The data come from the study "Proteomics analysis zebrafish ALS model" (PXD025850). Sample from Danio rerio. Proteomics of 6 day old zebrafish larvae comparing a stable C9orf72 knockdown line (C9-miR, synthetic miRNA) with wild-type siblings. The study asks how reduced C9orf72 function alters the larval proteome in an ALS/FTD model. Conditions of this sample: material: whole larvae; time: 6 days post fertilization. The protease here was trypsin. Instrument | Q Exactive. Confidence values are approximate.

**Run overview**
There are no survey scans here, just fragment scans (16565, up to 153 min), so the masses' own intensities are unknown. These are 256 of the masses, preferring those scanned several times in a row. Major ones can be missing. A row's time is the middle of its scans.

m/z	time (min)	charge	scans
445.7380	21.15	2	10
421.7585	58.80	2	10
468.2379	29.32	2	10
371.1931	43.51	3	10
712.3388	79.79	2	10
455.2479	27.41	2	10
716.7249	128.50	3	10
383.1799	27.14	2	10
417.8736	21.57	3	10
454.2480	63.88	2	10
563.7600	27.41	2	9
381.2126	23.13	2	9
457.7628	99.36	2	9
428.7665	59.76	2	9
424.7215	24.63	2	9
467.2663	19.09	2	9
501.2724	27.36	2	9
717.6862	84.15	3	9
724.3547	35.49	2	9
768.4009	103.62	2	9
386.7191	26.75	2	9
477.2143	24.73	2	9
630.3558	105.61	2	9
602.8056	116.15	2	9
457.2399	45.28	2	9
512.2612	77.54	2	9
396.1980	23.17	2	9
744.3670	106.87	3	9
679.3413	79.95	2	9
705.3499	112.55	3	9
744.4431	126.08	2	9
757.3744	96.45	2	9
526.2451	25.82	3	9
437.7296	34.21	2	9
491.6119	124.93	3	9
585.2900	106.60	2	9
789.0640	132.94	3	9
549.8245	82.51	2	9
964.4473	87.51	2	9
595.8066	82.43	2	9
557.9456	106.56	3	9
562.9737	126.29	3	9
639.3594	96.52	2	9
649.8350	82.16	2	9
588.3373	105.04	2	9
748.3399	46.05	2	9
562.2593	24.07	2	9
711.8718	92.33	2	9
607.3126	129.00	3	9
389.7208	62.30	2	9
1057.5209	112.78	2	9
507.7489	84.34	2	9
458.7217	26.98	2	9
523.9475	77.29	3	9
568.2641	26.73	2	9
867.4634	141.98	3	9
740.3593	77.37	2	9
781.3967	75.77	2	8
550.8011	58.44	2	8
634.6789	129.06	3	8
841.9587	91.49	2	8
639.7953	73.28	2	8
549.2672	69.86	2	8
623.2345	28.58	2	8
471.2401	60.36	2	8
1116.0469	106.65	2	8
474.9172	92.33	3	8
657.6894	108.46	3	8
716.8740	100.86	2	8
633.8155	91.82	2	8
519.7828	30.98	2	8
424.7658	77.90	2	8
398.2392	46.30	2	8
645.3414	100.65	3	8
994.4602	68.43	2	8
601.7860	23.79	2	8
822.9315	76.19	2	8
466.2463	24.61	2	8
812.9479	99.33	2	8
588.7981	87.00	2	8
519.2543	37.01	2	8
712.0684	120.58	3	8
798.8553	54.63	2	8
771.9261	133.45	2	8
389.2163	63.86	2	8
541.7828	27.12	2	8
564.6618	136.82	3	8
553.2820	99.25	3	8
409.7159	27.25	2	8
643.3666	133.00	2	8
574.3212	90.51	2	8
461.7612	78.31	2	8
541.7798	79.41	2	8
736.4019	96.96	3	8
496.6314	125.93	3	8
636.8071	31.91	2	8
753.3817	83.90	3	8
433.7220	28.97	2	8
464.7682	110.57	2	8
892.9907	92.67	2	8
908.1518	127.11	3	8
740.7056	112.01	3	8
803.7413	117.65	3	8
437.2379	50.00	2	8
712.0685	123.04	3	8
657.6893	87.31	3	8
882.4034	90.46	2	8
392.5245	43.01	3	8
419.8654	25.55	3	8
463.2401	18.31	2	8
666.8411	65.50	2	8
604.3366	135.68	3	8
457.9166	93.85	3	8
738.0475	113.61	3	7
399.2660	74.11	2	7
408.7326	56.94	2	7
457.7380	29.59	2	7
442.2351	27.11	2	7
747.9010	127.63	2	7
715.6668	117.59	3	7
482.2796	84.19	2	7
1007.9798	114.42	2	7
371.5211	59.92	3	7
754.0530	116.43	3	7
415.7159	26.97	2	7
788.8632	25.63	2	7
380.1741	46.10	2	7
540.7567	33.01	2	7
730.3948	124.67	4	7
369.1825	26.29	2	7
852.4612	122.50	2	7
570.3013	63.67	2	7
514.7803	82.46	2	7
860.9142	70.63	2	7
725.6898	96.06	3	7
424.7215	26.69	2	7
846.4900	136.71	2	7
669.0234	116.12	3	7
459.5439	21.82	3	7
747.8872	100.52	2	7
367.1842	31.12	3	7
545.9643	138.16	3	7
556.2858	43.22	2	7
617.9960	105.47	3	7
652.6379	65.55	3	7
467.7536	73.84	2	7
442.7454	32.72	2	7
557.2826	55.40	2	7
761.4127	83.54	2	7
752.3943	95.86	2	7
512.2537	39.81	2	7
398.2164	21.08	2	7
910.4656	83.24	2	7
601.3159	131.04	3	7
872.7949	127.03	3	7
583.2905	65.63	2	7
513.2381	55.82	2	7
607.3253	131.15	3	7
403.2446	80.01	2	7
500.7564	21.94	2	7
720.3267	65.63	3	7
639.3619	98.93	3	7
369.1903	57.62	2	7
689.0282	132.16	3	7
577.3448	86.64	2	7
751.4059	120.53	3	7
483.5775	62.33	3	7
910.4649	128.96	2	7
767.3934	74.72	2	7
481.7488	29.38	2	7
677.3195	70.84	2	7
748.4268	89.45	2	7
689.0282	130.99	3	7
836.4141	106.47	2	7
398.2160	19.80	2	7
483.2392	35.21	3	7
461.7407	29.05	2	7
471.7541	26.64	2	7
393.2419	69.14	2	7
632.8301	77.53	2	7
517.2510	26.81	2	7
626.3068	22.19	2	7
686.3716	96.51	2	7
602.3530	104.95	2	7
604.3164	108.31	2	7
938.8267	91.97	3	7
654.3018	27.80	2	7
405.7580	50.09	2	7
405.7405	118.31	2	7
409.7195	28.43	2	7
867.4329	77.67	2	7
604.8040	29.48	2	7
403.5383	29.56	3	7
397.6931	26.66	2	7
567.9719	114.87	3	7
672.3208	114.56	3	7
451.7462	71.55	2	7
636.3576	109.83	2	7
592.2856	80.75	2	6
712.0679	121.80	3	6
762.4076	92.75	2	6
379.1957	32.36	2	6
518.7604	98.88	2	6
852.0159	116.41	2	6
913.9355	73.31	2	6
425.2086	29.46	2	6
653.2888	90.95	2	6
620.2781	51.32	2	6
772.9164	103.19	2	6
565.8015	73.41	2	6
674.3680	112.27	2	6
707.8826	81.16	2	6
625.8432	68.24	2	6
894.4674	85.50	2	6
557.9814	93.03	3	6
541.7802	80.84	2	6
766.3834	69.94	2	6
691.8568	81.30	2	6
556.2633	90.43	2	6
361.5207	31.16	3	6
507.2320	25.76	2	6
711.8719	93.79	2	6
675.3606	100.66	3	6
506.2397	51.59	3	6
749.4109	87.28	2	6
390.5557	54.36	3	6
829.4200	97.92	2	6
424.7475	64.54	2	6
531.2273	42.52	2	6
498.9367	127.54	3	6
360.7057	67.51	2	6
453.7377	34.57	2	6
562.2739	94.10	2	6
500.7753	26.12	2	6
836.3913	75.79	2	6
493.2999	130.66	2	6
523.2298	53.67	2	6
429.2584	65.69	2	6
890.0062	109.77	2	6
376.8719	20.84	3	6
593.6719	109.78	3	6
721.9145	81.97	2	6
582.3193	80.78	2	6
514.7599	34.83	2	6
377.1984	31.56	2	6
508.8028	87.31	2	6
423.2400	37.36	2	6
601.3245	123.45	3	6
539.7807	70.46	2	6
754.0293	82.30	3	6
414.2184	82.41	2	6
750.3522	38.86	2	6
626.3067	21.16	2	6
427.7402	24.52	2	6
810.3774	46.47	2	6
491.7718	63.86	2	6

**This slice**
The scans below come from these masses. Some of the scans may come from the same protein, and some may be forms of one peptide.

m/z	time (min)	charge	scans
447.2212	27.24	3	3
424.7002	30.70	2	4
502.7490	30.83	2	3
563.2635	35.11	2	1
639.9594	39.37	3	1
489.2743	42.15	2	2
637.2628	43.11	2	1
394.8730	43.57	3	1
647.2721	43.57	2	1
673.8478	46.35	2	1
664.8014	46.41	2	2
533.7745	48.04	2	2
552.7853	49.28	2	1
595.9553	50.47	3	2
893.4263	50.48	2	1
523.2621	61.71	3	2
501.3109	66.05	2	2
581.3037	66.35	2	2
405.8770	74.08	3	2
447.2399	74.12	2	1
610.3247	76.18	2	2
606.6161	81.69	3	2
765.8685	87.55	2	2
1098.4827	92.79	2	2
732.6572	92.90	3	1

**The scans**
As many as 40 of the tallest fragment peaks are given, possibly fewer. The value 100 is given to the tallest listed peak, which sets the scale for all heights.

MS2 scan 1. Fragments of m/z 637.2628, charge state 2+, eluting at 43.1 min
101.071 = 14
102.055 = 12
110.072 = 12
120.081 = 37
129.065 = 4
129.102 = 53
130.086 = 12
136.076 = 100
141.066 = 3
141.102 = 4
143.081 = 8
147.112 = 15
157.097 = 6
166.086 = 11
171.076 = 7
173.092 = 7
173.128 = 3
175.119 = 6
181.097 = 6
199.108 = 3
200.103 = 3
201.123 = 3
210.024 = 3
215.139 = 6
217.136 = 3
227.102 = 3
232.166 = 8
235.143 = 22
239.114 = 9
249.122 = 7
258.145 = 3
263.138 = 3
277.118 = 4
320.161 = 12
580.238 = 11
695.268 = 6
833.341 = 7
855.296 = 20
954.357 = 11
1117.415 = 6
Matches:
* GVYVC[+57.0215]DC[+57.0215]GTDK (very high)
From: Titin isoform X4 (ttn.1, A0AC58GHI6)
Peaks accounted for:
m/z 136.076: immonium Y
m/z 129.102: a2
m/z 235.143: internal VY-CO
m/z 855.296: y7
m/z 147.112: y1
m/z 130.086: y1-NH3
m/z 320.161: b3
m/z 580.238: y5
m/z 954.357: y8
m/z 1117.415: y9
m/z 157.097: b2
m/z 695.268: y6
m/z 263.138: internal VY

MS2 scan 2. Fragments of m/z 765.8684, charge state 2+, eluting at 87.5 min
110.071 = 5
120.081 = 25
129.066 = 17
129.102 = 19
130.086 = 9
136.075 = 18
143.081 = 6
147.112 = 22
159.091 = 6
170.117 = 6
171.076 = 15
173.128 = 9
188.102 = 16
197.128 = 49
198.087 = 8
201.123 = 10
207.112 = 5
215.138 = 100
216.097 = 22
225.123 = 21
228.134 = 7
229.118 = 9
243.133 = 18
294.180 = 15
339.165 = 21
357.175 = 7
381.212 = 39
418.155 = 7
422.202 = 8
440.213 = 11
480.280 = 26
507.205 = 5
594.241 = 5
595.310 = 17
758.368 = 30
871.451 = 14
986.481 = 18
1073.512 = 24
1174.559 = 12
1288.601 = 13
Matches:
* EINTSDIYDVSFK (very high)
From: Titin isoform X4 (ttn.1, A0AC58GHI6)
Peaks accounted for:
m/z 215.138: a2
m/z 381.212: y3
m/z 758.368: y6
m/z 480.280: y4
m/z 120.081: immonium F
m/z 1073.512: y9
m/z 147.112: y1
m/z 216.097: internal NT
m/z 339.165: b3-H2O
m/z 225.123: b2-H2O
m/z 129.102: y1-H2O
m/z 243.133: b2
m/z 136.075: immonium Y
m/z 986.481: y8
m/z 595.310: y5
m/z 188.102: internal NT-CO
m/z 294.180: y2
m/z 871.451: y7
m/z 1288.601: y11
m/z 1174.559: y10
m/z 440.213: b4-H2O
m/z 201.123: internal DI-CO
m/z 229.118: internal DI
m/z 130.086: y1-NH3
m/z 198.087: internal NT-H2O
m/z 228.134: internal IN
m/z 418.155: internal NTSD
m/z 357.175: b3
m/z 507.205: internal DIYD

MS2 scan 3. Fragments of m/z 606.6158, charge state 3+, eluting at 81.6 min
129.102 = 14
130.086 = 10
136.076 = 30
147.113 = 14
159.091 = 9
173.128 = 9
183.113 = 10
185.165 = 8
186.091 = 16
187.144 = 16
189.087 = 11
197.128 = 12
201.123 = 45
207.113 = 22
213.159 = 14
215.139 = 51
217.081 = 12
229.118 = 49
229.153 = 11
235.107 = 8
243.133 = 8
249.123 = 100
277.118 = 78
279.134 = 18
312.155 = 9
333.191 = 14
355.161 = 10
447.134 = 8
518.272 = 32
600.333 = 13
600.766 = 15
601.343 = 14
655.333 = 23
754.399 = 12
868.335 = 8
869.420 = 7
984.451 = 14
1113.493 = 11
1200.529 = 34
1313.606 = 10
Matches:
* FEVEISEDDVHGQWK (very high)
From: Titin isoform X4 (ttn.1, A0AC58GHI6)
Peaks accounted for:
m/z 249.123: a2
m/z 277.118: b2
m/z 215.139: internal EI-CO
m/z 229.118: internal EV
m/z 201.123: internal IS
m/z 1200.529: y10
m/z 518.272: y4
m/z 655.333: y5
m/z 600.766: y10²⁺
m/z 984.451: y8
m/z 333.191: y2
m/z 129.102: y1-H2O
m/z 147.113: y1
m/z 754.399: y6
m/z 217.081: internal SE
m/z 1113.493: y9
m/z 189.087: internal SE-CO
m/z 130.086: y1-NH3
m/z 183.113: internal IS-H2O
m/z 1313.606: y11
m/z 173.128: internal IS-CO
m/z 159.091: immonium W
m/z 243.133: internal EI
m/z 447.134: internal SEDD
m/z 869.420: y7

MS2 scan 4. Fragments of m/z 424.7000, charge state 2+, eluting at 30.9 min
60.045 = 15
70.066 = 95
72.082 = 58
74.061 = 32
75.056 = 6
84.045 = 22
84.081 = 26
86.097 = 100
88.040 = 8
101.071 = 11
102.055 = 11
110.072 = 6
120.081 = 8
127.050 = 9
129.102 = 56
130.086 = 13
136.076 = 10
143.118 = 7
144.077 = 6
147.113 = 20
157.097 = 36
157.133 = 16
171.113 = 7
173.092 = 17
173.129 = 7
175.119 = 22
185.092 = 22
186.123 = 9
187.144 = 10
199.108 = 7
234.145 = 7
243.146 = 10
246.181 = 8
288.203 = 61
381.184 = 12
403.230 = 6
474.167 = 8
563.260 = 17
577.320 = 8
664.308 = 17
Matches:
* SPTC[+57.0215]DIR (high)
From: Titin isoform X4 (ttn.1, A0AC58GHI6)
Peaks accounted for:
m/z 86.097: immonium L/I
m/z 70.066: immonium P
m/z 288.203: y2
m/z 157.097: a2
m/z 74.061: immonium T
m/z 175.119: y1
m/z 185.092: b2
m/z 664.308: y5
m/z 563.260: y4
m/z 60.045: a1
m/z 381.184: y6²⁺
m/z 88.040: immonium D
m/z 474.167: internal PTC[+57.0215]D
m/z 199.108: internal PT
m/z 171.113: internal PT-CO
m/z 403.230: y3

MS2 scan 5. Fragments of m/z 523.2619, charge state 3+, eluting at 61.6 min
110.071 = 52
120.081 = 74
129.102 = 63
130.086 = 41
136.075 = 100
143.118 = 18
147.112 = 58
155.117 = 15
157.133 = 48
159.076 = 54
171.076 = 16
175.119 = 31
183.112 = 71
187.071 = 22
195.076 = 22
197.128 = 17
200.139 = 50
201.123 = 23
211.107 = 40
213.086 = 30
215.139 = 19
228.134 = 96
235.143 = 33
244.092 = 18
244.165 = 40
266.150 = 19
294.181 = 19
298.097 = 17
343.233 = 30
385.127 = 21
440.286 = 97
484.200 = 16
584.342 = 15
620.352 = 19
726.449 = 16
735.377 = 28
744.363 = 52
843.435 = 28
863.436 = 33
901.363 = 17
Matches:
* LNLSC[+57.0215]HVC[+57.0215]GSPPVK (very high)
From: Titin isoform X4 (ttn.1, A0AC58GHI6)
Peaks accounted for:
m/z 440.286: y4
m/z 228.134: b2
m/z 129.102: y1-H2O
m/z 147.112: y1
m/z 110.071: immonium H
m/z 744.363: y7
m/z 200.139: a2
m/z 130.086: y1-NH3
m/z 211.107: b2-NH3
m/z 343.233: y3
m/z 843.435: y8
m/z 385.127: internal SC[+57.0215]H
m/z 294.181: internal PPV
m/z 484.200: internal SC[+57.0215]HV
m/z 584.342: y6

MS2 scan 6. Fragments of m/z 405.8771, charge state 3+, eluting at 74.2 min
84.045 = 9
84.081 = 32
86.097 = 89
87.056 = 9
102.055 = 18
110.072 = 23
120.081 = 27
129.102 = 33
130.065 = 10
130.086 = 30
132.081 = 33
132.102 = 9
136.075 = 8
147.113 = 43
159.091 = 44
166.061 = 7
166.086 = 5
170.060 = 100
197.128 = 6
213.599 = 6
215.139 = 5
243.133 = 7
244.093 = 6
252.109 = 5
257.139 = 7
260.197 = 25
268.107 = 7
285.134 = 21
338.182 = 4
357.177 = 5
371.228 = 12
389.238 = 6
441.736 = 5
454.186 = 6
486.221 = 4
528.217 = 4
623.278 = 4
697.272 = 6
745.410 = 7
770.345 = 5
Matches:
* WFHNEIEIK (very high)
From: Titin isoform X4 (ttn.1, A0AC58GHI6)
Peaks accounted for:
m/z 86.097: immonium L/I
m/z 159.091: immonium W
m/z 147.113: y1
m/z 129.102: y1-H2O
m/z 84.081: immonium K-NH3
m/z 130.086: y1-NH3
m/z 120.081: immonium F
m/z 260.197: y2
m/z 110.072: immonium H
m/z 285.134: internal FH
m/z 102.055: immonium E
m/z 371.228: y3-H2O
m/z 84.045: immonium E-H2O
m/z 87.056: immonium N
m/z 745.410: y6
m/z 243.133: internal EI
m/z 257.139: internal FH-CO
m/z 697.272: b5-NH3
m/z 244.093: internal NE
m/z 389.238: y3
m/z 215.139: internal EI-CO
m/z 441.736: y7²⁺
m/z 252.109: internal HN
m/z 357.177: internal NEI
m/z 528.217: internal FHNE
m/z 486.221: internal NEIE

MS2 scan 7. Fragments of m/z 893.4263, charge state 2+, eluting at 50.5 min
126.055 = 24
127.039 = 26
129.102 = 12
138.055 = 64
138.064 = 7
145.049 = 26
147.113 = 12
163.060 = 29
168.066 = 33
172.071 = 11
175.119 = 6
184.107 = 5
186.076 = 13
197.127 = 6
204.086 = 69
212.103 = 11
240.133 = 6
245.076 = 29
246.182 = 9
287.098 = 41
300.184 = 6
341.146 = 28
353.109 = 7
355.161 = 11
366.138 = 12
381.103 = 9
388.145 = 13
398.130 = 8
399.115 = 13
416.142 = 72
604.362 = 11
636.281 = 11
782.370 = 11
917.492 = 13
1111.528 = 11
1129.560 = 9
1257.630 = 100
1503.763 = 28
Matches:
* GNDEIPNEPTDKTEVK (very high)
From: Titin isoform X4 (ttn.1, A0AC58GHI6)
Peaks accounted for:
m/z 1257.630: y11
m/z 416.142: b4
m/z 287.098: b3
m/z 341.146: internal PNE
m/z 399.115: b4-NH3
m/z 388.145: a4
m/z 917.492: y8
m/z 147.113: y1
m/z 129.102: y1-H2O
m/z 172.071: b2
m/z 604.362: y5
m/z 246.182: y2
m/z 398.130: b4-H2O

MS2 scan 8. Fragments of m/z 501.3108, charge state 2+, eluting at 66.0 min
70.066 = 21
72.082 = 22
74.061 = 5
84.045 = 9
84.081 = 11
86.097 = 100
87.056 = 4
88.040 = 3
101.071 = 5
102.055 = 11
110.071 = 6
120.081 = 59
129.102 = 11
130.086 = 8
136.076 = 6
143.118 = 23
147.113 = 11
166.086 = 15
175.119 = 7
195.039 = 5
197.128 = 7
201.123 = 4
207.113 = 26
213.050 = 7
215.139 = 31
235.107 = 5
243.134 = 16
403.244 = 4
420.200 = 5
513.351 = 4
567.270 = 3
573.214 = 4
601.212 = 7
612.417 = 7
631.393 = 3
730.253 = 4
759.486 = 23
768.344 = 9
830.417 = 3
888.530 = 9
Matches:
* LEFVRPIK (very high)
From: Titin isoform X4 (ttn.1, A0AC58GHI6)
Peaks accounted for:
m/z 86.097: immonium L/I
m/z 120.081: immonium F
m/z 215.139: a2
m/z 759.486: y6
m/z 72.082: immonium V
m/z 70.066: immonium P
m/z 243.134: b2
m/z 84.081: immonium K-NH3
m/z 102.055: immonium E
m/z 147.113: y1
m/z 129.102: y1-H2O
m/z 84.045: immonium E-H2O
m/z 888.530: y7
m/z 130.086: y1-NH3
m/z 612.417: y5
m/z 403.244: internal FVR
m/z 513.351: y4

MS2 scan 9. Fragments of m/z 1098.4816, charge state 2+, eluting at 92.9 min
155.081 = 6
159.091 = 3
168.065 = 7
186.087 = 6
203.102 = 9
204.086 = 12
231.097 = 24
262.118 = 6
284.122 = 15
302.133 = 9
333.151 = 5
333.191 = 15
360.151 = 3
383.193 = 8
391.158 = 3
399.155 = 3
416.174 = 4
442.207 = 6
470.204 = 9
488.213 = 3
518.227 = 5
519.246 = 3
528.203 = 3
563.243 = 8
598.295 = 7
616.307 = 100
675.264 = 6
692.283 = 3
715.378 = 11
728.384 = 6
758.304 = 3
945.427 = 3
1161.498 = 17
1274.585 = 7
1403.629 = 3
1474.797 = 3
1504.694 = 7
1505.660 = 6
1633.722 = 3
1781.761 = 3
Matches:
* TEANFETEISEDDVPGEWK (very high)
From: Titin isoform X4 (ttn.1, A0AC58GHI6)
Peaks accounted for:
m/z 616.307: y5
m/z 231.097: b2
m/z 1161.498: y10
m/z 333.191: y2
m/z 284.122: b3-H2O
m/z 715.378: y6
m/z 203.102: a2
m/z 470.204: internal PGEW
m/z 302.133: b3
m/z 563.243: b5
m/z 383.193: internal VPGE
m/z 598.295: y5-H2O
m/z 1274.585: y11
m/z 262.118: internal NF
m/z 186.087: internal AN
m/z 155.081: internal PG
m/z 675.264: b6-NH3
m/z 333.151: internal ANF
m/z 416.174: b4
m/z 1403.629: y12
m/z 1633.722: y14
m/z 945.427: y8
m/z 159.091: immonium W
m/z 391.158: internal NFE
m/z 692.283: b6

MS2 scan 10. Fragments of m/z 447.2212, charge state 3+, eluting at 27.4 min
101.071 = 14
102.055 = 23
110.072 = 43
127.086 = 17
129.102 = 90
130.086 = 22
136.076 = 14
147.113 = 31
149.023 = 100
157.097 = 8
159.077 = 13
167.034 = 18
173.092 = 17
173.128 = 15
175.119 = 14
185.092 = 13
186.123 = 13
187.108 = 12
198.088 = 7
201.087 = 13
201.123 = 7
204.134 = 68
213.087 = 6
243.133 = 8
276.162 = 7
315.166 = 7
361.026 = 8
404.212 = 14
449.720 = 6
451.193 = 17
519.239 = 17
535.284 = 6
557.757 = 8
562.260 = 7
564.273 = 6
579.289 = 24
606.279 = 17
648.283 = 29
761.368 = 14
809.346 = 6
Matches:
* KPSEHIEDAEGK (very high)
From: Titin isoform X4 (ttn.1, A0AC58GHI6)
Peaks accounted for:
m/z 129.102: y1-H2O
m/z 204.134: y2
m/z 110.072: immonium H
m/z 147.113: y1
m/z 648.283: y6
m/z 579.289: b5
m/z 102.055: immonium E
m/z 130.086: y1-NH3
m/z 173.092: internal AE-CO
m/z 606.279: y11²⁺
m/z 519.239: y5
m/z 451.193: internal PSEH
m/z 761.368: y7
m/z 404.212: y4
m/z 201.087: internal AE
m/z 186.123: y2-H2O
m/z 185.092: internal PS
m/z 187.108: y2-NH3
m/z 557.757: y10²⁺
m/z 243.133: internal IE
m/z 157.097: b3²⁺
m/z 315.166: y3-H2O
m/z 562.260: b5-NH3
m/z 449.720: y8²⁺

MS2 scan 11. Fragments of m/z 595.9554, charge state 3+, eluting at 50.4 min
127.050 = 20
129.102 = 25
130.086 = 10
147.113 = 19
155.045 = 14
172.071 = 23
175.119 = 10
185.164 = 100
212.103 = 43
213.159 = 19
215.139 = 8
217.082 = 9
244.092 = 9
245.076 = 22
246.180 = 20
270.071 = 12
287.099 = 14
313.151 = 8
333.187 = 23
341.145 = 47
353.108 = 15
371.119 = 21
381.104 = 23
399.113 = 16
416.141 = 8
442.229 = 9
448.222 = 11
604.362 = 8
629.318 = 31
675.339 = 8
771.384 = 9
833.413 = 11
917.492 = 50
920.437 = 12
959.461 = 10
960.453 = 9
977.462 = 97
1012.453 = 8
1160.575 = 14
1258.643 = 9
The same neutral mass as scan 7, at another charge and at about the same time. Recurring here: scan 7's b2, b3, b4, y1, y2, y5 and y8.
Matches:
* GNDEIPNEPTDKTEVK (very high)
From: Titin isoform X4 (ttn.1, A0AC58GHI6)
Peaks accounted for:
m/z 917.492: y8
m/z 341.145: internal PNE
m/z 629.318: y11²⁺
m/z 129.102: y1-H2O
m/z 172.071: b2
m/z 246.180: y2
m/z 147.113: y1
m/z 399.113: b4-NH3
m/z 155.045: b2-NH3
m/z 287.099: b3
m/z 1160.575: y10
m/z 270.071: b3-NH3
m/z 130.086: y1-NH3
m/z 442.229: internal PTDK
m/z 604.362: y5
m/z 416.141: b4
Likely also present: VIGSGTNLDSAR [z=2] - y1 175.119, b2 213.159, y3 333.187, y6 675.339, y8 833.413, y9 920.437, y10 977.462

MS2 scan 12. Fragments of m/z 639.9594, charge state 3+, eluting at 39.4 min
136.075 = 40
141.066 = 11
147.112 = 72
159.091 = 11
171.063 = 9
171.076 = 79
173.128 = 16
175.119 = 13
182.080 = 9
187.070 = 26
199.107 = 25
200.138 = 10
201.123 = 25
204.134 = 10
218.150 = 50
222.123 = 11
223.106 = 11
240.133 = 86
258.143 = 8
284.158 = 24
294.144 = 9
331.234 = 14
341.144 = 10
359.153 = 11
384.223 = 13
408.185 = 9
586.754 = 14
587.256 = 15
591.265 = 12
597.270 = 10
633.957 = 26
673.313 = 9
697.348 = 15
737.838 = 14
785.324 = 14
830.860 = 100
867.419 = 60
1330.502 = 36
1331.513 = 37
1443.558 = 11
Matches:
* EKGEESGRPEEDEDLAK (high)
From: Titin isoform X4 (ttn.1, A0AC58GHI6)
Peaks accounted for:
m/z 830.860: y15²⁺
m/z 240.133: b2-H2O
m/z 147.112: y1
m/z 218.150: y2
m/z 633.957: p-H2O³⁺
m/z 187.070: internal GE
m/z 201.123: y2-NH3
m/z 737.838: y13²⁺
m/z 785.324: b14-H2O²⁺
m/z 331.234: y3
m/z 359.153: b7²⁺
m/z 200.138: y2-H2O
m/z 673.313: y12²⁺
m/z 258.143: b2

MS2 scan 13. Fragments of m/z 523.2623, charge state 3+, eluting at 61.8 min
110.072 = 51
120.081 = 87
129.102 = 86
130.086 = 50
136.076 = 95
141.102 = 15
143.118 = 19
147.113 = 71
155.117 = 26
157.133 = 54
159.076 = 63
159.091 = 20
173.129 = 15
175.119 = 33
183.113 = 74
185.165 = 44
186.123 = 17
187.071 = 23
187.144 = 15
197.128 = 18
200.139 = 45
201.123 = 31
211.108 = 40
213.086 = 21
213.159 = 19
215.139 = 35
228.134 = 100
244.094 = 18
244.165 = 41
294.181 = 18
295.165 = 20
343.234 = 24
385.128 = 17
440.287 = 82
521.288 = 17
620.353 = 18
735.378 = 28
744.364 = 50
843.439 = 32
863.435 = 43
Same precursor as scan 5 and at about the same time. Recurring here: scan 5's b2, y1, y3, y4, y7 and y8.
Matches:
* LNLSC[+57.0215]HVC[+57.0215]GSPPVK (high)
From: Titin isoform X4 (ttn.1, A0AC58GHI6)
Peaks accounted for:
m/z 228.134: b2
m/z 129.102: y1-H2O
m/z 440.287: y4
m/z 147.113: y1
m/z 110.072: immonium H
m/z 130.086: y1-NH3
m/z 744.364: y7
m/z 200.139: a2
m/z 211.108: b2-NH3
m/z 843.439: y8
m/z 343.234: y3
m/z 294.181: internal PPV
m/z 385.128: internal SC[+57.0215]H

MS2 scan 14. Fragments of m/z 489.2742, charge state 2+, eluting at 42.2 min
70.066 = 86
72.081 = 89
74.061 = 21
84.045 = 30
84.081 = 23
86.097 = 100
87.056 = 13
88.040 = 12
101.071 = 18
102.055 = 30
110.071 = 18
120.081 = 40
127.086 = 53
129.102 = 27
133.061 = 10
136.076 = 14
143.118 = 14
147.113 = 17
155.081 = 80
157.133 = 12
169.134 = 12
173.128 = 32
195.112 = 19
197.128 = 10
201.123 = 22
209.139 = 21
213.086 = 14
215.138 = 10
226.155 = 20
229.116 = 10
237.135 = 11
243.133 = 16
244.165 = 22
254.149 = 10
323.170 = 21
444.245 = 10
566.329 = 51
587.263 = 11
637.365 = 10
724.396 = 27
Matches:
* GPVSAPGPAPK (very high)
From: Titin isoform X4 (ttn.1, A0AC58GHI6)
Peaks accounted for:
m/z 72.081: immonium V
m/z 70.066: immonium P
m/z 155.081: b2
m/z 127.086: a2
m/z 566.329: y6
m/z 129.102: y1-H2O
m/z 724.396: y8
m/z 84.081: immonium K-NH3
m/z 244.165: y2
m/z 323.170: b4-H2O
m/z 226.155: a3
m/z 147.113: y1
m/z 169.134: internal PV-CO
m/z 197.128: internal PV
m/z 637.365: y7
m/z 254.149: b3

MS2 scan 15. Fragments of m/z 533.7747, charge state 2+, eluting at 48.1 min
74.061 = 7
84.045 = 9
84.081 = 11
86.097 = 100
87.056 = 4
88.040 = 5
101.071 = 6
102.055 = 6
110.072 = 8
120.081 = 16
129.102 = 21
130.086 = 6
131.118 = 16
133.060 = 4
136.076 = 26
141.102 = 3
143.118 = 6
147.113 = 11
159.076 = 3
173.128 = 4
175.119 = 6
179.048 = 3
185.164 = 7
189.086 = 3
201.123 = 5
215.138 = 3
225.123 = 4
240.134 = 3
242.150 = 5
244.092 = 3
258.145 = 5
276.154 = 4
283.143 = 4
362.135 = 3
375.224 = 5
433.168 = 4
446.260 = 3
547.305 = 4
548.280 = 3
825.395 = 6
Matches:
* LQDYTAVEK (very high)
From: Titin isoform X4 (ttn.1, A0AC58GHI6)
Peaks accounted for:
m/z 86.097: immonium L/I
m/z 136.076: immonium Y
m/z 129.102: y1-H2O
m/z 84.081: immonium K-NH3
m/z 147.113: y1
m/z 84.045: immonium E-H2O
m/z 74.061: immonium T
m/z 130.086: y1-NH3
m/z 102.055: immonium E
m/z 825.395: y7
m/z 101.071: immonium Q
m/z 242.150: b2
m/z 375.224: y3
m/z 258.145: y2-H2O
m/z 88.040: immonium D
m/z 276.154: y2
m/z 547.305: y5
m/z 225.123: b2-NH3
m/z 244.092: internal QD
m/z 446.260: y4

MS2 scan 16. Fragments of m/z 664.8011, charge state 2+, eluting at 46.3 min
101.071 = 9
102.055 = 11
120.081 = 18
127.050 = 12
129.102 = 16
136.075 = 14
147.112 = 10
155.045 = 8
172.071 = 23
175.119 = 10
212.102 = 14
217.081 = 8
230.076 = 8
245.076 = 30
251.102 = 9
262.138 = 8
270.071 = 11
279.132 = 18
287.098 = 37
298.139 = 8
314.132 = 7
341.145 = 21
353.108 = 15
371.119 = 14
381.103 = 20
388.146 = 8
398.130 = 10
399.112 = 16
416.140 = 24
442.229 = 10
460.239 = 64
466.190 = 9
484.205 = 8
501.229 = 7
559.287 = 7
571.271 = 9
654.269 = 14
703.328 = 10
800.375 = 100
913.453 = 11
Compared with scan 7, this peptide measures about 457.25 Da lighter. The peaks in common include that scan's b2, b3, b4 and y1. Shifted by that mass: scan 7's y8 to 460.239 (y4 here), y11 to 800.375 (y7 here).
Matches:
* GNDEIPNEPTDK (very high)
From: Titin isoform X4 (ttn.1, A0AC58GHI6)
Peaks accounted for:
m/z 800.375: y7
m/z 460.239: y4
m/z 287.098: b3
m/z 245.076: internal DE
m/z 416.140: b4
m/z 172.071: b2
m/z 341.145: internal PNE
m/z 399.112: b4-NH3
m/z 129.102: y1-H2O
m/z 212.102: internal PN
m/z 654.269: internal PNEPTD
m/z 270.071: b3-NH3
m/z 913.453: y8
m/z 102.055: immonium E
m/z 147.112: y1
m/z 398.130: b4-H2O
m/z 442.229: y4-H2O
m/z 703.328: y6
m/z 571.271: y5-H2O
m/z 155.045: b2-NH3
m/z 230.076: internal ND
m/z 217.081: internal TD
m/z 388.146: a4
m/z 262.138: y2
m/z 314.132: internal PTD

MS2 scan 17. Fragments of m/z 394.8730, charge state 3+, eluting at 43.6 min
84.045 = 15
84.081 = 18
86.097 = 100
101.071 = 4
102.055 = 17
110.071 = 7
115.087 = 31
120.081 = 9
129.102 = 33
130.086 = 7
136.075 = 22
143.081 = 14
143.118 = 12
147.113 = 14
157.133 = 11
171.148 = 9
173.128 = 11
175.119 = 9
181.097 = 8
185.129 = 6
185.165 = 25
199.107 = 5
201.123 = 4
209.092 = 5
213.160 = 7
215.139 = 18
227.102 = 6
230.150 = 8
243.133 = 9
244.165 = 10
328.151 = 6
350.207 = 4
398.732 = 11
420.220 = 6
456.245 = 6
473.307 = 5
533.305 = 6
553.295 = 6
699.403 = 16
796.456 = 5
Matches:
* VVC[+57.0215]GPHISSAR (high)
From: Titin isoform X4 (ttn.1, A0AC58GHI6)
Peaks accounted for:
m/z 86.097: immonium L/I
m/z 171.148: a2
m/z 175.119: y1
m/z 110.071: immonium H
m/z 533.305: y5
m/z 420.220: y4

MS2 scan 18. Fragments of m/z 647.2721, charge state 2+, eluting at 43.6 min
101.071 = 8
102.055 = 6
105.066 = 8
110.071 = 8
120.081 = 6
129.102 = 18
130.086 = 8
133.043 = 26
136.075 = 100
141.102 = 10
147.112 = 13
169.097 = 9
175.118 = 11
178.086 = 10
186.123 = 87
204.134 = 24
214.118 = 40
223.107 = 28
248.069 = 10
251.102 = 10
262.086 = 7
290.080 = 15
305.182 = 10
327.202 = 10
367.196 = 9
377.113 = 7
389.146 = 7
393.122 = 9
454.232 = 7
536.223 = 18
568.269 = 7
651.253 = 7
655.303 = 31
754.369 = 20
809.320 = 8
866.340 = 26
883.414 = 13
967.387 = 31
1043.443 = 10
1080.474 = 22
Matches:
* YSC[+57.0215]EVSNSYGK (very high)
From: Titin isoform X4 (ttn.1, A0AC58GHI6)
Peaks accounted for:
m/z 136.075: immonium Y
m/z 186.123: y2-H2O
m/z 655.303: y6
m/z 223.107: a2
m/z 133.043: immonium C(cam)
m/z 204.134: y2
m/z 754.369: y7
m/z 129.102: y1-H2O
m/z 290.080: internal C[+57.0215]E
m/z 147.112: y1
m/z 883.414: y8
m/z 251.102: b2
m/z 1043.443: y9
m/z 248.069: internal SC[+57.0215]
m/z 367.196: y3
m/z 393.122: b3-H2O
m/z 130.086: y1-NH3
m/z 377.113: internal SC[+57.0215]E
m/z 568.269: y5
m/z 389.146: internal C[+57.0215]EV
m/z 454.232: y4
m/z 262.086: internal C[+57.0215]E-CO
m/z 102.055: immonium E
Likely also present: NVLTGSADNSC[+57.0215]R [z=2] - y1 175.118, b2 214.118, b3 327.202, y4 536.223, y5 651.253, y7 809.320, y8 866.340, y9 967.387, y10 1080.474

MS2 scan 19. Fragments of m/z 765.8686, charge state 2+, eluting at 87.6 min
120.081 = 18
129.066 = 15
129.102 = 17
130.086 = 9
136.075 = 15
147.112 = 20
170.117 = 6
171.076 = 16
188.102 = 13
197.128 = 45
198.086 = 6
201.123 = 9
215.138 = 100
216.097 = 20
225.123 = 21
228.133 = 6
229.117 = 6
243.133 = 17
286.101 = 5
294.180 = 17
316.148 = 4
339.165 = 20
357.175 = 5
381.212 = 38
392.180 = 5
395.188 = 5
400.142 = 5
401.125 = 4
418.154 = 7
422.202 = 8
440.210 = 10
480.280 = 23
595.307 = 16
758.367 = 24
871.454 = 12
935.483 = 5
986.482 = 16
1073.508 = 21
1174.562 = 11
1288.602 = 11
The same precursor as scan 2 and at about the same time. Shared peaks include scan 2's y4, y5, y6, y7, y8, y9, y10 and y11.
Matches:
* EINTSDIYDVSFK (very high)
From: Titin isoform X4 (ttn.1, A0AC58GHI6)
Peaks accounted for:
m/z 215.138: a2
m/z 381.212: y3
m/z 758.367: y6
m/z 480.280: y4
m/z 1073.508: y9
m/z 225.123: b2-H2O
m/z 216.097: internal NT
m/z 147.112: y1
m/z 339.165: b3-H2O
m/z 120.081: immonium F
m/z 243.133: b2
m/z 129.102: y1-H2O
m/z 294.180: y2
m/z 986.482: y8
m/z 595.307: y5
m/z 136.075: immonium Y
m/z 188.102: internal NT-CO
m/z 871.454: y7
m/z 1288.602: y11
m/z 1174.562: y10
m/z 440.210: b4-H2O
m/z 201.123: internal DI-CO
m/z 130.086: y1-NH3
m/z 418.154: internal NTSD
m/z 198.086: internal NT-H2O
m/z 228.133: internal IN
m/z 229.117: internal DI
m/z 357.175: b3
m/z 392.180: internal DIY
m/z 316.148: internal SDI

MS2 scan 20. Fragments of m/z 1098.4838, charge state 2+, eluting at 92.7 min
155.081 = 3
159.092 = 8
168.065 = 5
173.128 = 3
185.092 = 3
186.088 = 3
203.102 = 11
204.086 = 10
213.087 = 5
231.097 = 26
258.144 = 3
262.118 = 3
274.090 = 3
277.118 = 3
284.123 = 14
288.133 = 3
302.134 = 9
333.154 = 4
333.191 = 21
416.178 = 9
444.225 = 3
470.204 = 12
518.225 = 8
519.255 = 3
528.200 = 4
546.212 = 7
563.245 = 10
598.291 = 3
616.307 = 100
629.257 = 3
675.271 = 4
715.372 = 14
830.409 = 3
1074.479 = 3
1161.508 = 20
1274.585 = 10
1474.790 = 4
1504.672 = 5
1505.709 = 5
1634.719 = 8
The same precursor as scan 9 and at about the same time. Shared peaks include scan 9's b3, b4, b5, y2, y5, y6, y10 and y11.
Matches:
* TEANFETEISEDDVPGEWK (very high)
From: Titin isoform X4 (ttn.1, A0AC58GHI6)
Peaks accounted for:
m/z 616.307: y5
m/z 231.097: b2
m/z 333.191: y2
m/z 1161.508: y10
m/z 284.123: b3-H2O
m/z 715.372: y6
m/z 470.204: internal PGEW
m/z 203.102: a2
m/z 563.245: b5
m/z 1274.585: y11
m/z 416.178: b4
m/z 302.134: b3
m/z 159.092: immonium W
m/z 546.212: b5-NH3
m/z 1504.672: y13
m/z 213.087: b2-H2O
m/z 333.154: internal ANF
m/z 1074.479: y9
m/z 277.118: internal FE
m/z 186.088: internal AN
m/z 262.118: internal NF
m/z 830.409: y7
m/z 598.291: y5-H2O
m/z 519.255: y4
m/z 444.225: y3-H2O
m/z 155.081: internal PG

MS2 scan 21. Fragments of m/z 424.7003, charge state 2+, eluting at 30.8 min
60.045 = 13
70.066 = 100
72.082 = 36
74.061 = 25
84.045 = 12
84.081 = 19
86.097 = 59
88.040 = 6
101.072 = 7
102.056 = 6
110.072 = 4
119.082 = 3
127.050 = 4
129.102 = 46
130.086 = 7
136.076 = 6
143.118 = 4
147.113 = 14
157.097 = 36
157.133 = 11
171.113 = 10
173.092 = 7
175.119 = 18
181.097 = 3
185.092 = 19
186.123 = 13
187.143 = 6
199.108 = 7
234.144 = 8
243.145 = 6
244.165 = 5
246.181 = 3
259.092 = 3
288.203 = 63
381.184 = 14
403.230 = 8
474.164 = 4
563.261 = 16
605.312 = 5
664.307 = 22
The same precursor as scan 4 and at about the same time. Recurring here: scan 4's b2, y1, y2, y3, y4, y5 and y6²⁺.
Matches:
* SPTC[+57.0215]DIR (high)
From: Titin isoform X4 (ttn.1, A0AC58GHI6)
Peaks accounted for:
m/z 70.066: immonium P
m/z 288.203: y2
m/z 86.097: immonium L/I
m/z 157.097: a2
m/z 74.061: immonium T
m/z 664.307: y5
m/z 185.092: b2
m/z 175.119: y1
m/z 563.261: y4
m/z 381.184: y6²⁺
m/z 60.045: a1
m/z 171.113: internal PT-CO
m/z 403.230: y3
m/z 199.108: internal PT
m/z 88.040: immonium D
m/z 474.164: internal PTC[+57.0215]D
m/z 181.097: internal PT-H2O

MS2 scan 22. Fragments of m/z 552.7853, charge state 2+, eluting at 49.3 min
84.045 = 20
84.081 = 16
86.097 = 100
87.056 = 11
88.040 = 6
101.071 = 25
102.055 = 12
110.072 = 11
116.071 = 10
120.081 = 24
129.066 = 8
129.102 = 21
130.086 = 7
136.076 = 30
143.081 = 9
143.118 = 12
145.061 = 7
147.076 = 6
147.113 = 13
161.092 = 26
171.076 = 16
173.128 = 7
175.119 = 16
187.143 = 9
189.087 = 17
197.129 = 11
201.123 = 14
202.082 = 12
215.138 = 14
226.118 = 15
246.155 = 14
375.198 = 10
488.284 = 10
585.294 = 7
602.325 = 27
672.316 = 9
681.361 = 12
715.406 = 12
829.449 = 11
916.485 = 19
Matches:
* TSSNLNIEAR (very high)
From: Titin isoform X4 (ttn.1, A0AC58GHI6)
Peaks accounted for:
m/z 86.097: immonium L/I
m/z 602.325: y5
m/z 161.092: a2
m/z 84.045: immonium E-H2O
m/z 916.485: y8
m/z 189.087: b2
m/z 175.119: y1
m/z 171.076: b2-H2O
m/z 246.155: y2
m/z 715.406: y6
m/z 102.055: immonium E
m/z 202.082: internal SN
m/z 87.056: immonium N
m/z 829.449: y7
m/z 488.284: y4
m/z 375.198: y3
m/z 585.294: y5-NH3

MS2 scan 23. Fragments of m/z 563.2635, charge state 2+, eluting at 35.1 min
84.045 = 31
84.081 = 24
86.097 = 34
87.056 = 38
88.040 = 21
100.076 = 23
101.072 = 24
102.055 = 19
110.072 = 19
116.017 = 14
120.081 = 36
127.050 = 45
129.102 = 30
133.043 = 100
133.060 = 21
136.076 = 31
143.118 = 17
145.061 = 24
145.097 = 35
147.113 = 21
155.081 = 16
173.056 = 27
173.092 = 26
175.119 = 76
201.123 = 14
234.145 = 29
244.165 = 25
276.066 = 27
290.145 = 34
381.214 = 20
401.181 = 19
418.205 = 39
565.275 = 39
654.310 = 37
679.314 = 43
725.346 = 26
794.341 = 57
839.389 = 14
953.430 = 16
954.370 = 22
Matches:
* ATNNAGSEFSK (very high)
From: Titin isoform X4 (ttn.1, A0AC58GHI6)
Peaks accounted for:
m/z 87.056: immonium N
m/z 654.310: y6
m/z 120.081: immonium F
m/z 145.097: a2
m/z 290.145: y5-H2O²⁺
m/z 84.045: immonium E-H2O
m/z 129.102: y1-H2O
m/z 234.145: y2
m/z 725.346: y7
m/z 173.092: b2
m/z 84.081: immonium K-NH3
m/z 147.113: y1
m/z 381.214: y3
m/z 102.055: immonium E
m/z 401.181: b4
m/z 155.081: b2-H2O
m/z 953.430: y9
m/z 839.389: y8

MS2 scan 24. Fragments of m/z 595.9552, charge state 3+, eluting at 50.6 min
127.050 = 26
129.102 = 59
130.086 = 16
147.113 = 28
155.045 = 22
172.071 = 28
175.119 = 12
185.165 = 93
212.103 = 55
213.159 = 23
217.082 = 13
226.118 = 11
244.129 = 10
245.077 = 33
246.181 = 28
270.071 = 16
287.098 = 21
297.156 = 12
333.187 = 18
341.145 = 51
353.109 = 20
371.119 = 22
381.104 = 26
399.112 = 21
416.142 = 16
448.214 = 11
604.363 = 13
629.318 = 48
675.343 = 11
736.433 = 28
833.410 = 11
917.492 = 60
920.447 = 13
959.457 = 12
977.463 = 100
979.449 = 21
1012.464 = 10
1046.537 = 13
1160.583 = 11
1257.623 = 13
Same precursor as scan 11 and at about the same time. The peaks in common include that scan's b3, b4, y1, y2, y5, y8, y10 and y11²⁺.
Matches:
* GNDEIPNEPTDKTEVK (very high)
From: Titin isoform X4 (ttn.1, A0AC58GHI6)
Peaks accounted for:
m/z 917.492: y8
m/z 129.102: y1-H2O
m/z 341.145: internal PNE
m/z 629.318: y11²⁺
m/z 246.181: y2
m/z 172.071: b2
m/z 147.113: y1
m/z 155.045: b2-NH3
m/z 399.112: b4-NH3
m/z 287.098: b3
m/z 416.142: b4
m/z 270.071: b3-NH3
m/z 130.086: y1-NH3
m/z 604.363: y5
m/z 1046.537: y9
m/z 1257.623: y11
m/z 1160.583: y10
Likely also present: VIGSGTNLDSAR [z=2] - y1 175.119, b2 213.159, y3 333.187, y4 448.214, y6 675.343, y8 833.410, y9 920.447, y10 977.463

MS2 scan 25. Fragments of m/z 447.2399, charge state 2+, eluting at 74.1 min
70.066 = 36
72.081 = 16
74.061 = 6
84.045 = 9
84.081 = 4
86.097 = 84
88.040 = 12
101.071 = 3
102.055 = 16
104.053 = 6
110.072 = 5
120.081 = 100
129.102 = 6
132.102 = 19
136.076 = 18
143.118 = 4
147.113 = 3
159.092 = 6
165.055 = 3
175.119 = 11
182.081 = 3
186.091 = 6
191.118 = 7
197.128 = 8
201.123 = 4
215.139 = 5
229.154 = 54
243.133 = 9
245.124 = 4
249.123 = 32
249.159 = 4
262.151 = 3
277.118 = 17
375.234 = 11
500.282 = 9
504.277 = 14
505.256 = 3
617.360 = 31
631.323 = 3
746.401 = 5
Matches:
* FEIELSR (high)
From: Titin isoform X4 (ttn.1, A0AC58GHI6)
Peaks accounted for:
m/z 120.081: immonium F
m/z 86.097: immonium L/I
m/z 249.123: a2
m/z 617.360: y5
m/z 277.118: b2
m/z 102.055: immonium E
m/z 504.277: y4
m/z 175.119: y1
m/z 375.234: y3
m/z 84.045: immonium E-H2O
m/z 243.133: internal EI
m/z 215.139: internal EI-CO
m/z 746.401: y6
m/z 245.124: y2-NH3
m/z 201.123: internal LS
m/z 262.151: y2

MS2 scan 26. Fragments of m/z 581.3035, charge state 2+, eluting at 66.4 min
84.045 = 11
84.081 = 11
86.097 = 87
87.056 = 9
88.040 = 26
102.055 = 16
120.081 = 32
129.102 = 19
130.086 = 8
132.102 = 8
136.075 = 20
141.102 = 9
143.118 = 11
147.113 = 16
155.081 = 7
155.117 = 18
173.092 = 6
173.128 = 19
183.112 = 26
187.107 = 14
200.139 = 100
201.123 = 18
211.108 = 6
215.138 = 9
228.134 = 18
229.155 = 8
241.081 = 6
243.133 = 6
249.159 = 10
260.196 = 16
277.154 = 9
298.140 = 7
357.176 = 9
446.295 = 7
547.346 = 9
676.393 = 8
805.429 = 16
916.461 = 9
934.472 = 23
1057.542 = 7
Matches:
* NLEEETSVLK (very high)
From: Titin isoform X4 (ttn.1, A0AC58GHI6)
Peaks accounted for:
m/z 200.139: a2
m/z 86.097: immonium L/I
m/z 934.472: y8
m/z 129.102: y1-H2O
m/z 228.134: b2
m/z 147.113: y1
m/z 102.055: immonium E
m/z 805.429: y7
m/z 260.196: y2
m/z 187.107: internal SV
m/z 84.045: immonium E-H2O
m/z 84.081: immonium K-NH3
m/z 547.346: y5
m/z 87.056: a1
m/z 215.138: internal LE-CO
m/z 357.176: b3
m/z 916.461: y8-H2O
m/z 676.393: y6
m/z 130.086: y1-NH3
m/z 446.295: y4
m/z 243.133: internal LE
m/z 211.108: b2-NH3

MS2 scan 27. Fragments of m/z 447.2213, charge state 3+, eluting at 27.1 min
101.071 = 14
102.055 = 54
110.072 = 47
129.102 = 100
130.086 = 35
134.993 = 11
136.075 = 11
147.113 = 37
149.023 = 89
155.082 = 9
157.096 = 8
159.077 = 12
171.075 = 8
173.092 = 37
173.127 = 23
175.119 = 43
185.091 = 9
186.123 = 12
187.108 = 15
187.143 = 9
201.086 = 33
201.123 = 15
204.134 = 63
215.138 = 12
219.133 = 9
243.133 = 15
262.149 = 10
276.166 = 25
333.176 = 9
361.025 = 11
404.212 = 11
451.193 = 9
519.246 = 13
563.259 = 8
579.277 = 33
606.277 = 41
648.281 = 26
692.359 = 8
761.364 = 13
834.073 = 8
The same precursor as scan 10 and at about the same time. Shared peaks include scan 10's b3²⁺, y1, y2, y4, y6, y7 and y11²⁺.
Matches:
* KPSEHIEDAEGK (very high)
From: Titin isoform X4 (ttn.1, A0AC58GHI6)
Peaks accounted for:
m/z 129.102: y1-H2O
m/z 204.134: y2
m/z 102.055: immonium E
m/z 110.072: immonium H
m/z 606.277: y11²⁺
m/z 147.113: y1
m/z 130.086: y1-NH3
m/z 648.281: y6
m/z 187.108: y2-NH3
m/z 761.364: y7
m/z 186.123: y2-H2O
m/z 404.212: y4
m/z 451.193: internal PSEH
m/z 333.176: y3
m/z 157.096: b3²⁺

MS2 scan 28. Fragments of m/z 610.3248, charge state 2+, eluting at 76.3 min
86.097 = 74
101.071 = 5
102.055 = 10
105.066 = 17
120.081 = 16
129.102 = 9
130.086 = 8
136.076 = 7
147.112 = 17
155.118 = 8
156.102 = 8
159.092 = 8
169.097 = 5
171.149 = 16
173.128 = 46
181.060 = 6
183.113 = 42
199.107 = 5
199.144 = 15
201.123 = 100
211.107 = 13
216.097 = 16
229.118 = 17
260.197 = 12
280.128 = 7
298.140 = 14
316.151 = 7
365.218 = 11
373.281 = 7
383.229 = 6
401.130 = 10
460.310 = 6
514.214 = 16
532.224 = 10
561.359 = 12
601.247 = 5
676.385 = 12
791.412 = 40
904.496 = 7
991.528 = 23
Matches:
* EVSIDDTSLIK (very high)
From: Titin isoform X4 (ttn.1, A0AC58GHI6)
Peaks accounted for:
m/z 201.123: a2
m/z 86.097: immonium L/I
m/z 791.412: y7
m/z 991.528: y9
m/z 229.118: b2
m/z 147.112: y1
m/z 298.140: b3-H2O
m/z 211.107: b2-H2O
m/z 260.197: y2
m/z 561.359: y5
m/z 676.385: y6
m/z 102.055: a1
m/z 129.102: y1-H2O
m/z 130.086: y1-NH3
m/z 373.281: y3
m/z 316.151: b3
m/z 904.496: y8
m/z 460.310: y4

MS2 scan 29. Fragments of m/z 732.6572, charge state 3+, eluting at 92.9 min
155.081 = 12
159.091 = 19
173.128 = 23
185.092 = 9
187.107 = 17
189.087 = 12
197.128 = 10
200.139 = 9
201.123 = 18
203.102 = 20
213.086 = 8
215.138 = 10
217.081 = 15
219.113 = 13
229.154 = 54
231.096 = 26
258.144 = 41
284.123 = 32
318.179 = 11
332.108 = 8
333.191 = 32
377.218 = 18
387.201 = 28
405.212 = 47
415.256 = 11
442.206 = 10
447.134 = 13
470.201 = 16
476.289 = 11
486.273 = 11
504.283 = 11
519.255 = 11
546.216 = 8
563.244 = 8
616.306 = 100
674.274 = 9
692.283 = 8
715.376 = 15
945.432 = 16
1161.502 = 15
The same neutral mass as scan 9, at another charge and at about the same time. Shared peaks include scan 9's b2, b5, b6, y2, y5, y6, y8 and y10.
Matches:
* TEANFETEISEDDVPGEWK (very high)
From: Titin isoform X4 (ttn.1, A0AC58GHI6)
Peaks accounted for:
m/z 616.306: y5
m/z 284.123: b3-H2O
m/z 333.191: y2
m/z 231.096: b2
m/z 173.128: internal IS-CO
m/z 203.102: a2
m/z 159.091: immonium W
m/z 201.123: internal IS
m/z 470.201: internal PGEW
m/z 945.432: y8
m/z 715.376: y6
m/z 1161.502: y10
m/z 217.081: internal SE
m/z 447.134: internal SEDD
m/z 155.081: internal PG
m/z 189.087: internal SE-CO
m/z 519.255: y4
m/z 197.128: internal VP
m/z 674.274: b6-H2O
m/z 546.216: b5-NH3
m/z 213.086: b2-H2O
m/z 692.283: b6
m/z 563.244: b5
m/z 332.108: internal SED

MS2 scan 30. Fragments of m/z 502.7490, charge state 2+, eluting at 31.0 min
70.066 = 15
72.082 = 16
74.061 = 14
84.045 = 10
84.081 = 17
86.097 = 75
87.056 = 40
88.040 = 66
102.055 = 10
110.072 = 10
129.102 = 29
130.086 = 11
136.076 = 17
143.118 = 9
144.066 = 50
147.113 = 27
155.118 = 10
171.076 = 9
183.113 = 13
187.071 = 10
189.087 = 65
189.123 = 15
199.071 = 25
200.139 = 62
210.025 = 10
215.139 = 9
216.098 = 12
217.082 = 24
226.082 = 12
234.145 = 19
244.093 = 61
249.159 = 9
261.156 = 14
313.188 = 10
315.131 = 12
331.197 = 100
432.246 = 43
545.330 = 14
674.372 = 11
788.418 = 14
Matches:
* DTNEITPSK (very high)
From: Titin isoform X4 (ttn.1, A0AC58GHI6)
Peaks accounted for:
m/z 331.197: y3
m/z 86.097: immonium L/I
m/z 88.040: a1
m/z 189.087: a2
m/z 244.093: internal NE
m/z 432.246: y4
m/z 87.056: immonium N
m/z 129.102: y1-H2O
m/z 147.113: y1
m/z 199.071: b2-H2O
m/z 217.082: b2
m/z 234.145: y2
m/z 84.081: immonium K-NH3
m/z 70.066: immonium P
m/z 545.330: y5
m/z 788.418: y7
m/z 74.061: immonium T
m/z 226.082: internal NE-H2O
m/z 216.098: internal TN
m/z 674.372: y6
m/z 130.086: y1-NH3
m/z 102.055: immonium E
m/z 84.045: immonium E-H2O
m/z 313.188: y3-H2O
m/z 215.139: internal IT

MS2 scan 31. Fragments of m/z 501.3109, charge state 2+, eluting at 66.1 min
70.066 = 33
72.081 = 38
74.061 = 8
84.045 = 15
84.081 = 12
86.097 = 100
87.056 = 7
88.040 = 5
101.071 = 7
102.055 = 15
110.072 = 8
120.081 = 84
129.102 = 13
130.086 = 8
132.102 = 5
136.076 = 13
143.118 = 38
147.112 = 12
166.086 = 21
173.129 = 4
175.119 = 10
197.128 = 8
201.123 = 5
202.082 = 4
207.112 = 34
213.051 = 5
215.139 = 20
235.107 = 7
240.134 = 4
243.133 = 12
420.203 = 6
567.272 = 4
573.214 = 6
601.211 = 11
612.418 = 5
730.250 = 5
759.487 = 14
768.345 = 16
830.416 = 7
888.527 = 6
The same precursor as scan 8 and at about the same time. Shared peaks include scan 8's b2, y1, y5, y6 and y7.
Matches:
* LEFVRPIK (very high)
From: Titin isoform X4 (ttn.1, A0AC58GHI6)
Peaks accounted for:
m/z 86.097: immonium L/I
m/z 120.081: immonium F
m/z 72.081: immonium V
m/z 70.066: immonium P
m/z 215.139: a2
m/z 102.055: immonium E
m/z 84.045: immonium E-H2O
m/z 759.487: y6
m/z 129.102: y1-H2O
m/z 147.112: y1
m/z 84.081: immonium K-NH3
m/z 243.133: b2
m/z 130.086: y1-NH3
m/z 888.527: y7
m/z 612.418: y5

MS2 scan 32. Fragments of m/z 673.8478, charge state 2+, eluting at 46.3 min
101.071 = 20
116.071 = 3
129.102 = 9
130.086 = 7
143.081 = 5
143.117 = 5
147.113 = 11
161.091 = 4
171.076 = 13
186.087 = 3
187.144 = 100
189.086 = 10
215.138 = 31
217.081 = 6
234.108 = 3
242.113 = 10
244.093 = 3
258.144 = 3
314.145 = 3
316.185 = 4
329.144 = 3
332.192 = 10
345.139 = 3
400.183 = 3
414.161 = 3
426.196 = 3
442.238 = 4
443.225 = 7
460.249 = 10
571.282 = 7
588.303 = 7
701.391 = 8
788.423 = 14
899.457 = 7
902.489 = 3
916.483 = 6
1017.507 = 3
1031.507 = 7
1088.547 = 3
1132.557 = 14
Matches:
* TLTDQSLQQGQK (very high)
From: Titin isoform X4 (ttn.1, A0AC58GHI6)
Peaks accounted for:
m/z 187.144: a2
m/z 215.138: b2
m/z 101.071: immonium Q
m/z 788.423: y7
m/z 1132.557: y10
m/z 147.113: y1
m/z 332.192: y3
m/z 189.086: internal TD-CO
m/z 460.249: y4
m/z 129.102: y1-H2O
m/z 701.391: y6
m/z 130.086: y1-NH3
m/z 899.457: y8-NH3
m/z 571.282: y5-NH3
m/z 588.303: y5
m/z 1031.507: y9
m/z 443.225: y4-NH3
m/z 916.483: y8
m/z 217.081: internal TD
m/z 316.185: b3
m/z 442.238: y4-H2O
m/z 258.144: y2-NH3
m/z 314.145: internal QQG
m/z 244.093: internal DQ
m/z 345.139: internal TDQ
m/z 186.087: internal QG

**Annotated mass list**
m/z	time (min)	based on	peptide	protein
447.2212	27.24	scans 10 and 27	KPSEHIEDAEGK	ttn.1
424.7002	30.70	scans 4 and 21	SPTC[+57.0215]DIR	ttn.1
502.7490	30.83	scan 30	DTNEITPSK	ttn.1
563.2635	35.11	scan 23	ATNNAGSEFSK	ttn.1
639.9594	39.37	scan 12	EKGEESGRPEEDEDLAK	ttn.1
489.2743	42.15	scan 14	GPVSAPGPAPK	ttn.1
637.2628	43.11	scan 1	GVYVC[+57.0215]DC[+57.0215]GTDK	ttn.1
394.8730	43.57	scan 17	VVC[+57.0215]GPHISSAR	ttn.1
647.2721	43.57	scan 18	YSC[+57.0215]EVSNSYGK	ttn.1
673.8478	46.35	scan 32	TLTDQSLQQGQK	ttn.1
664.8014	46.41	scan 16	GNDEIPNEPTDK	ttn.1
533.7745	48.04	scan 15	LQDYTAVEK	ttn.1
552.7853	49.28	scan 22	TSSNLNIEAR	ttn.1
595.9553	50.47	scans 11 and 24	GNDEIPNEPTDKTEVK	ttn.1
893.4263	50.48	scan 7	GNDEIPNEPTDKTEVK	ttn.1
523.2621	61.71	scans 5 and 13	LNLSC[+57.0215]HVC[+57.0215]GSPPVK	ttn.1
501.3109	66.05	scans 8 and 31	LEFVRPIK	ttn.1
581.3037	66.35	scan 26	NLEEETSVLK	ttn.1
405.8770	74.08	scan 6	WFHNEIEIK	ttn.1
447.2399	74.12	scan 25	FEIELSR	ttn.1
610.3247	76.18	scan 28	EVSIDDTSLIK	ttn.1
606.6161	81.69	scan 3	FEVEISEDDVHGQWK	ttn.1
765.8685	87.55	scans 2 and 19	EINTSDIYDVSFK	ttn.1
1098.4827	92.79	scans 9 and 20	TEANFETEISEDDVPGEWK	ttn.1
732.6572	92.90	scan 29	TEANFETEISEDDVPGEWK	ttn.1

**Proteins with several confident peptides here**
- Scans 1, 2, 3, 4, 5, 6, 7, 8, 9, 10, 11, 12, 13, 14, 15, 16, 17, 18, 19, 20, 21, 22, 23, 24, 25, 26, 27, 28, 29, 30, 31 and 32: 23 peptides of Titin isoform X4 (ttn.1, A0AC58GHI6). These scans cover residues 3229-3239, 3258-3269, 3356-3367, 3391-3403, 3465-3478, 3522-3532, 3722-3738, 3826-3836, 4695-4705, 5460-5469, 5581-5596, 5652-5670, 5679-5685, 5910-5918, 5935-5943, 5970-5990, 6011-6025, 6100-6106, 6170-6177, 6230-6240 and 6294-6302 of its 27519 residues.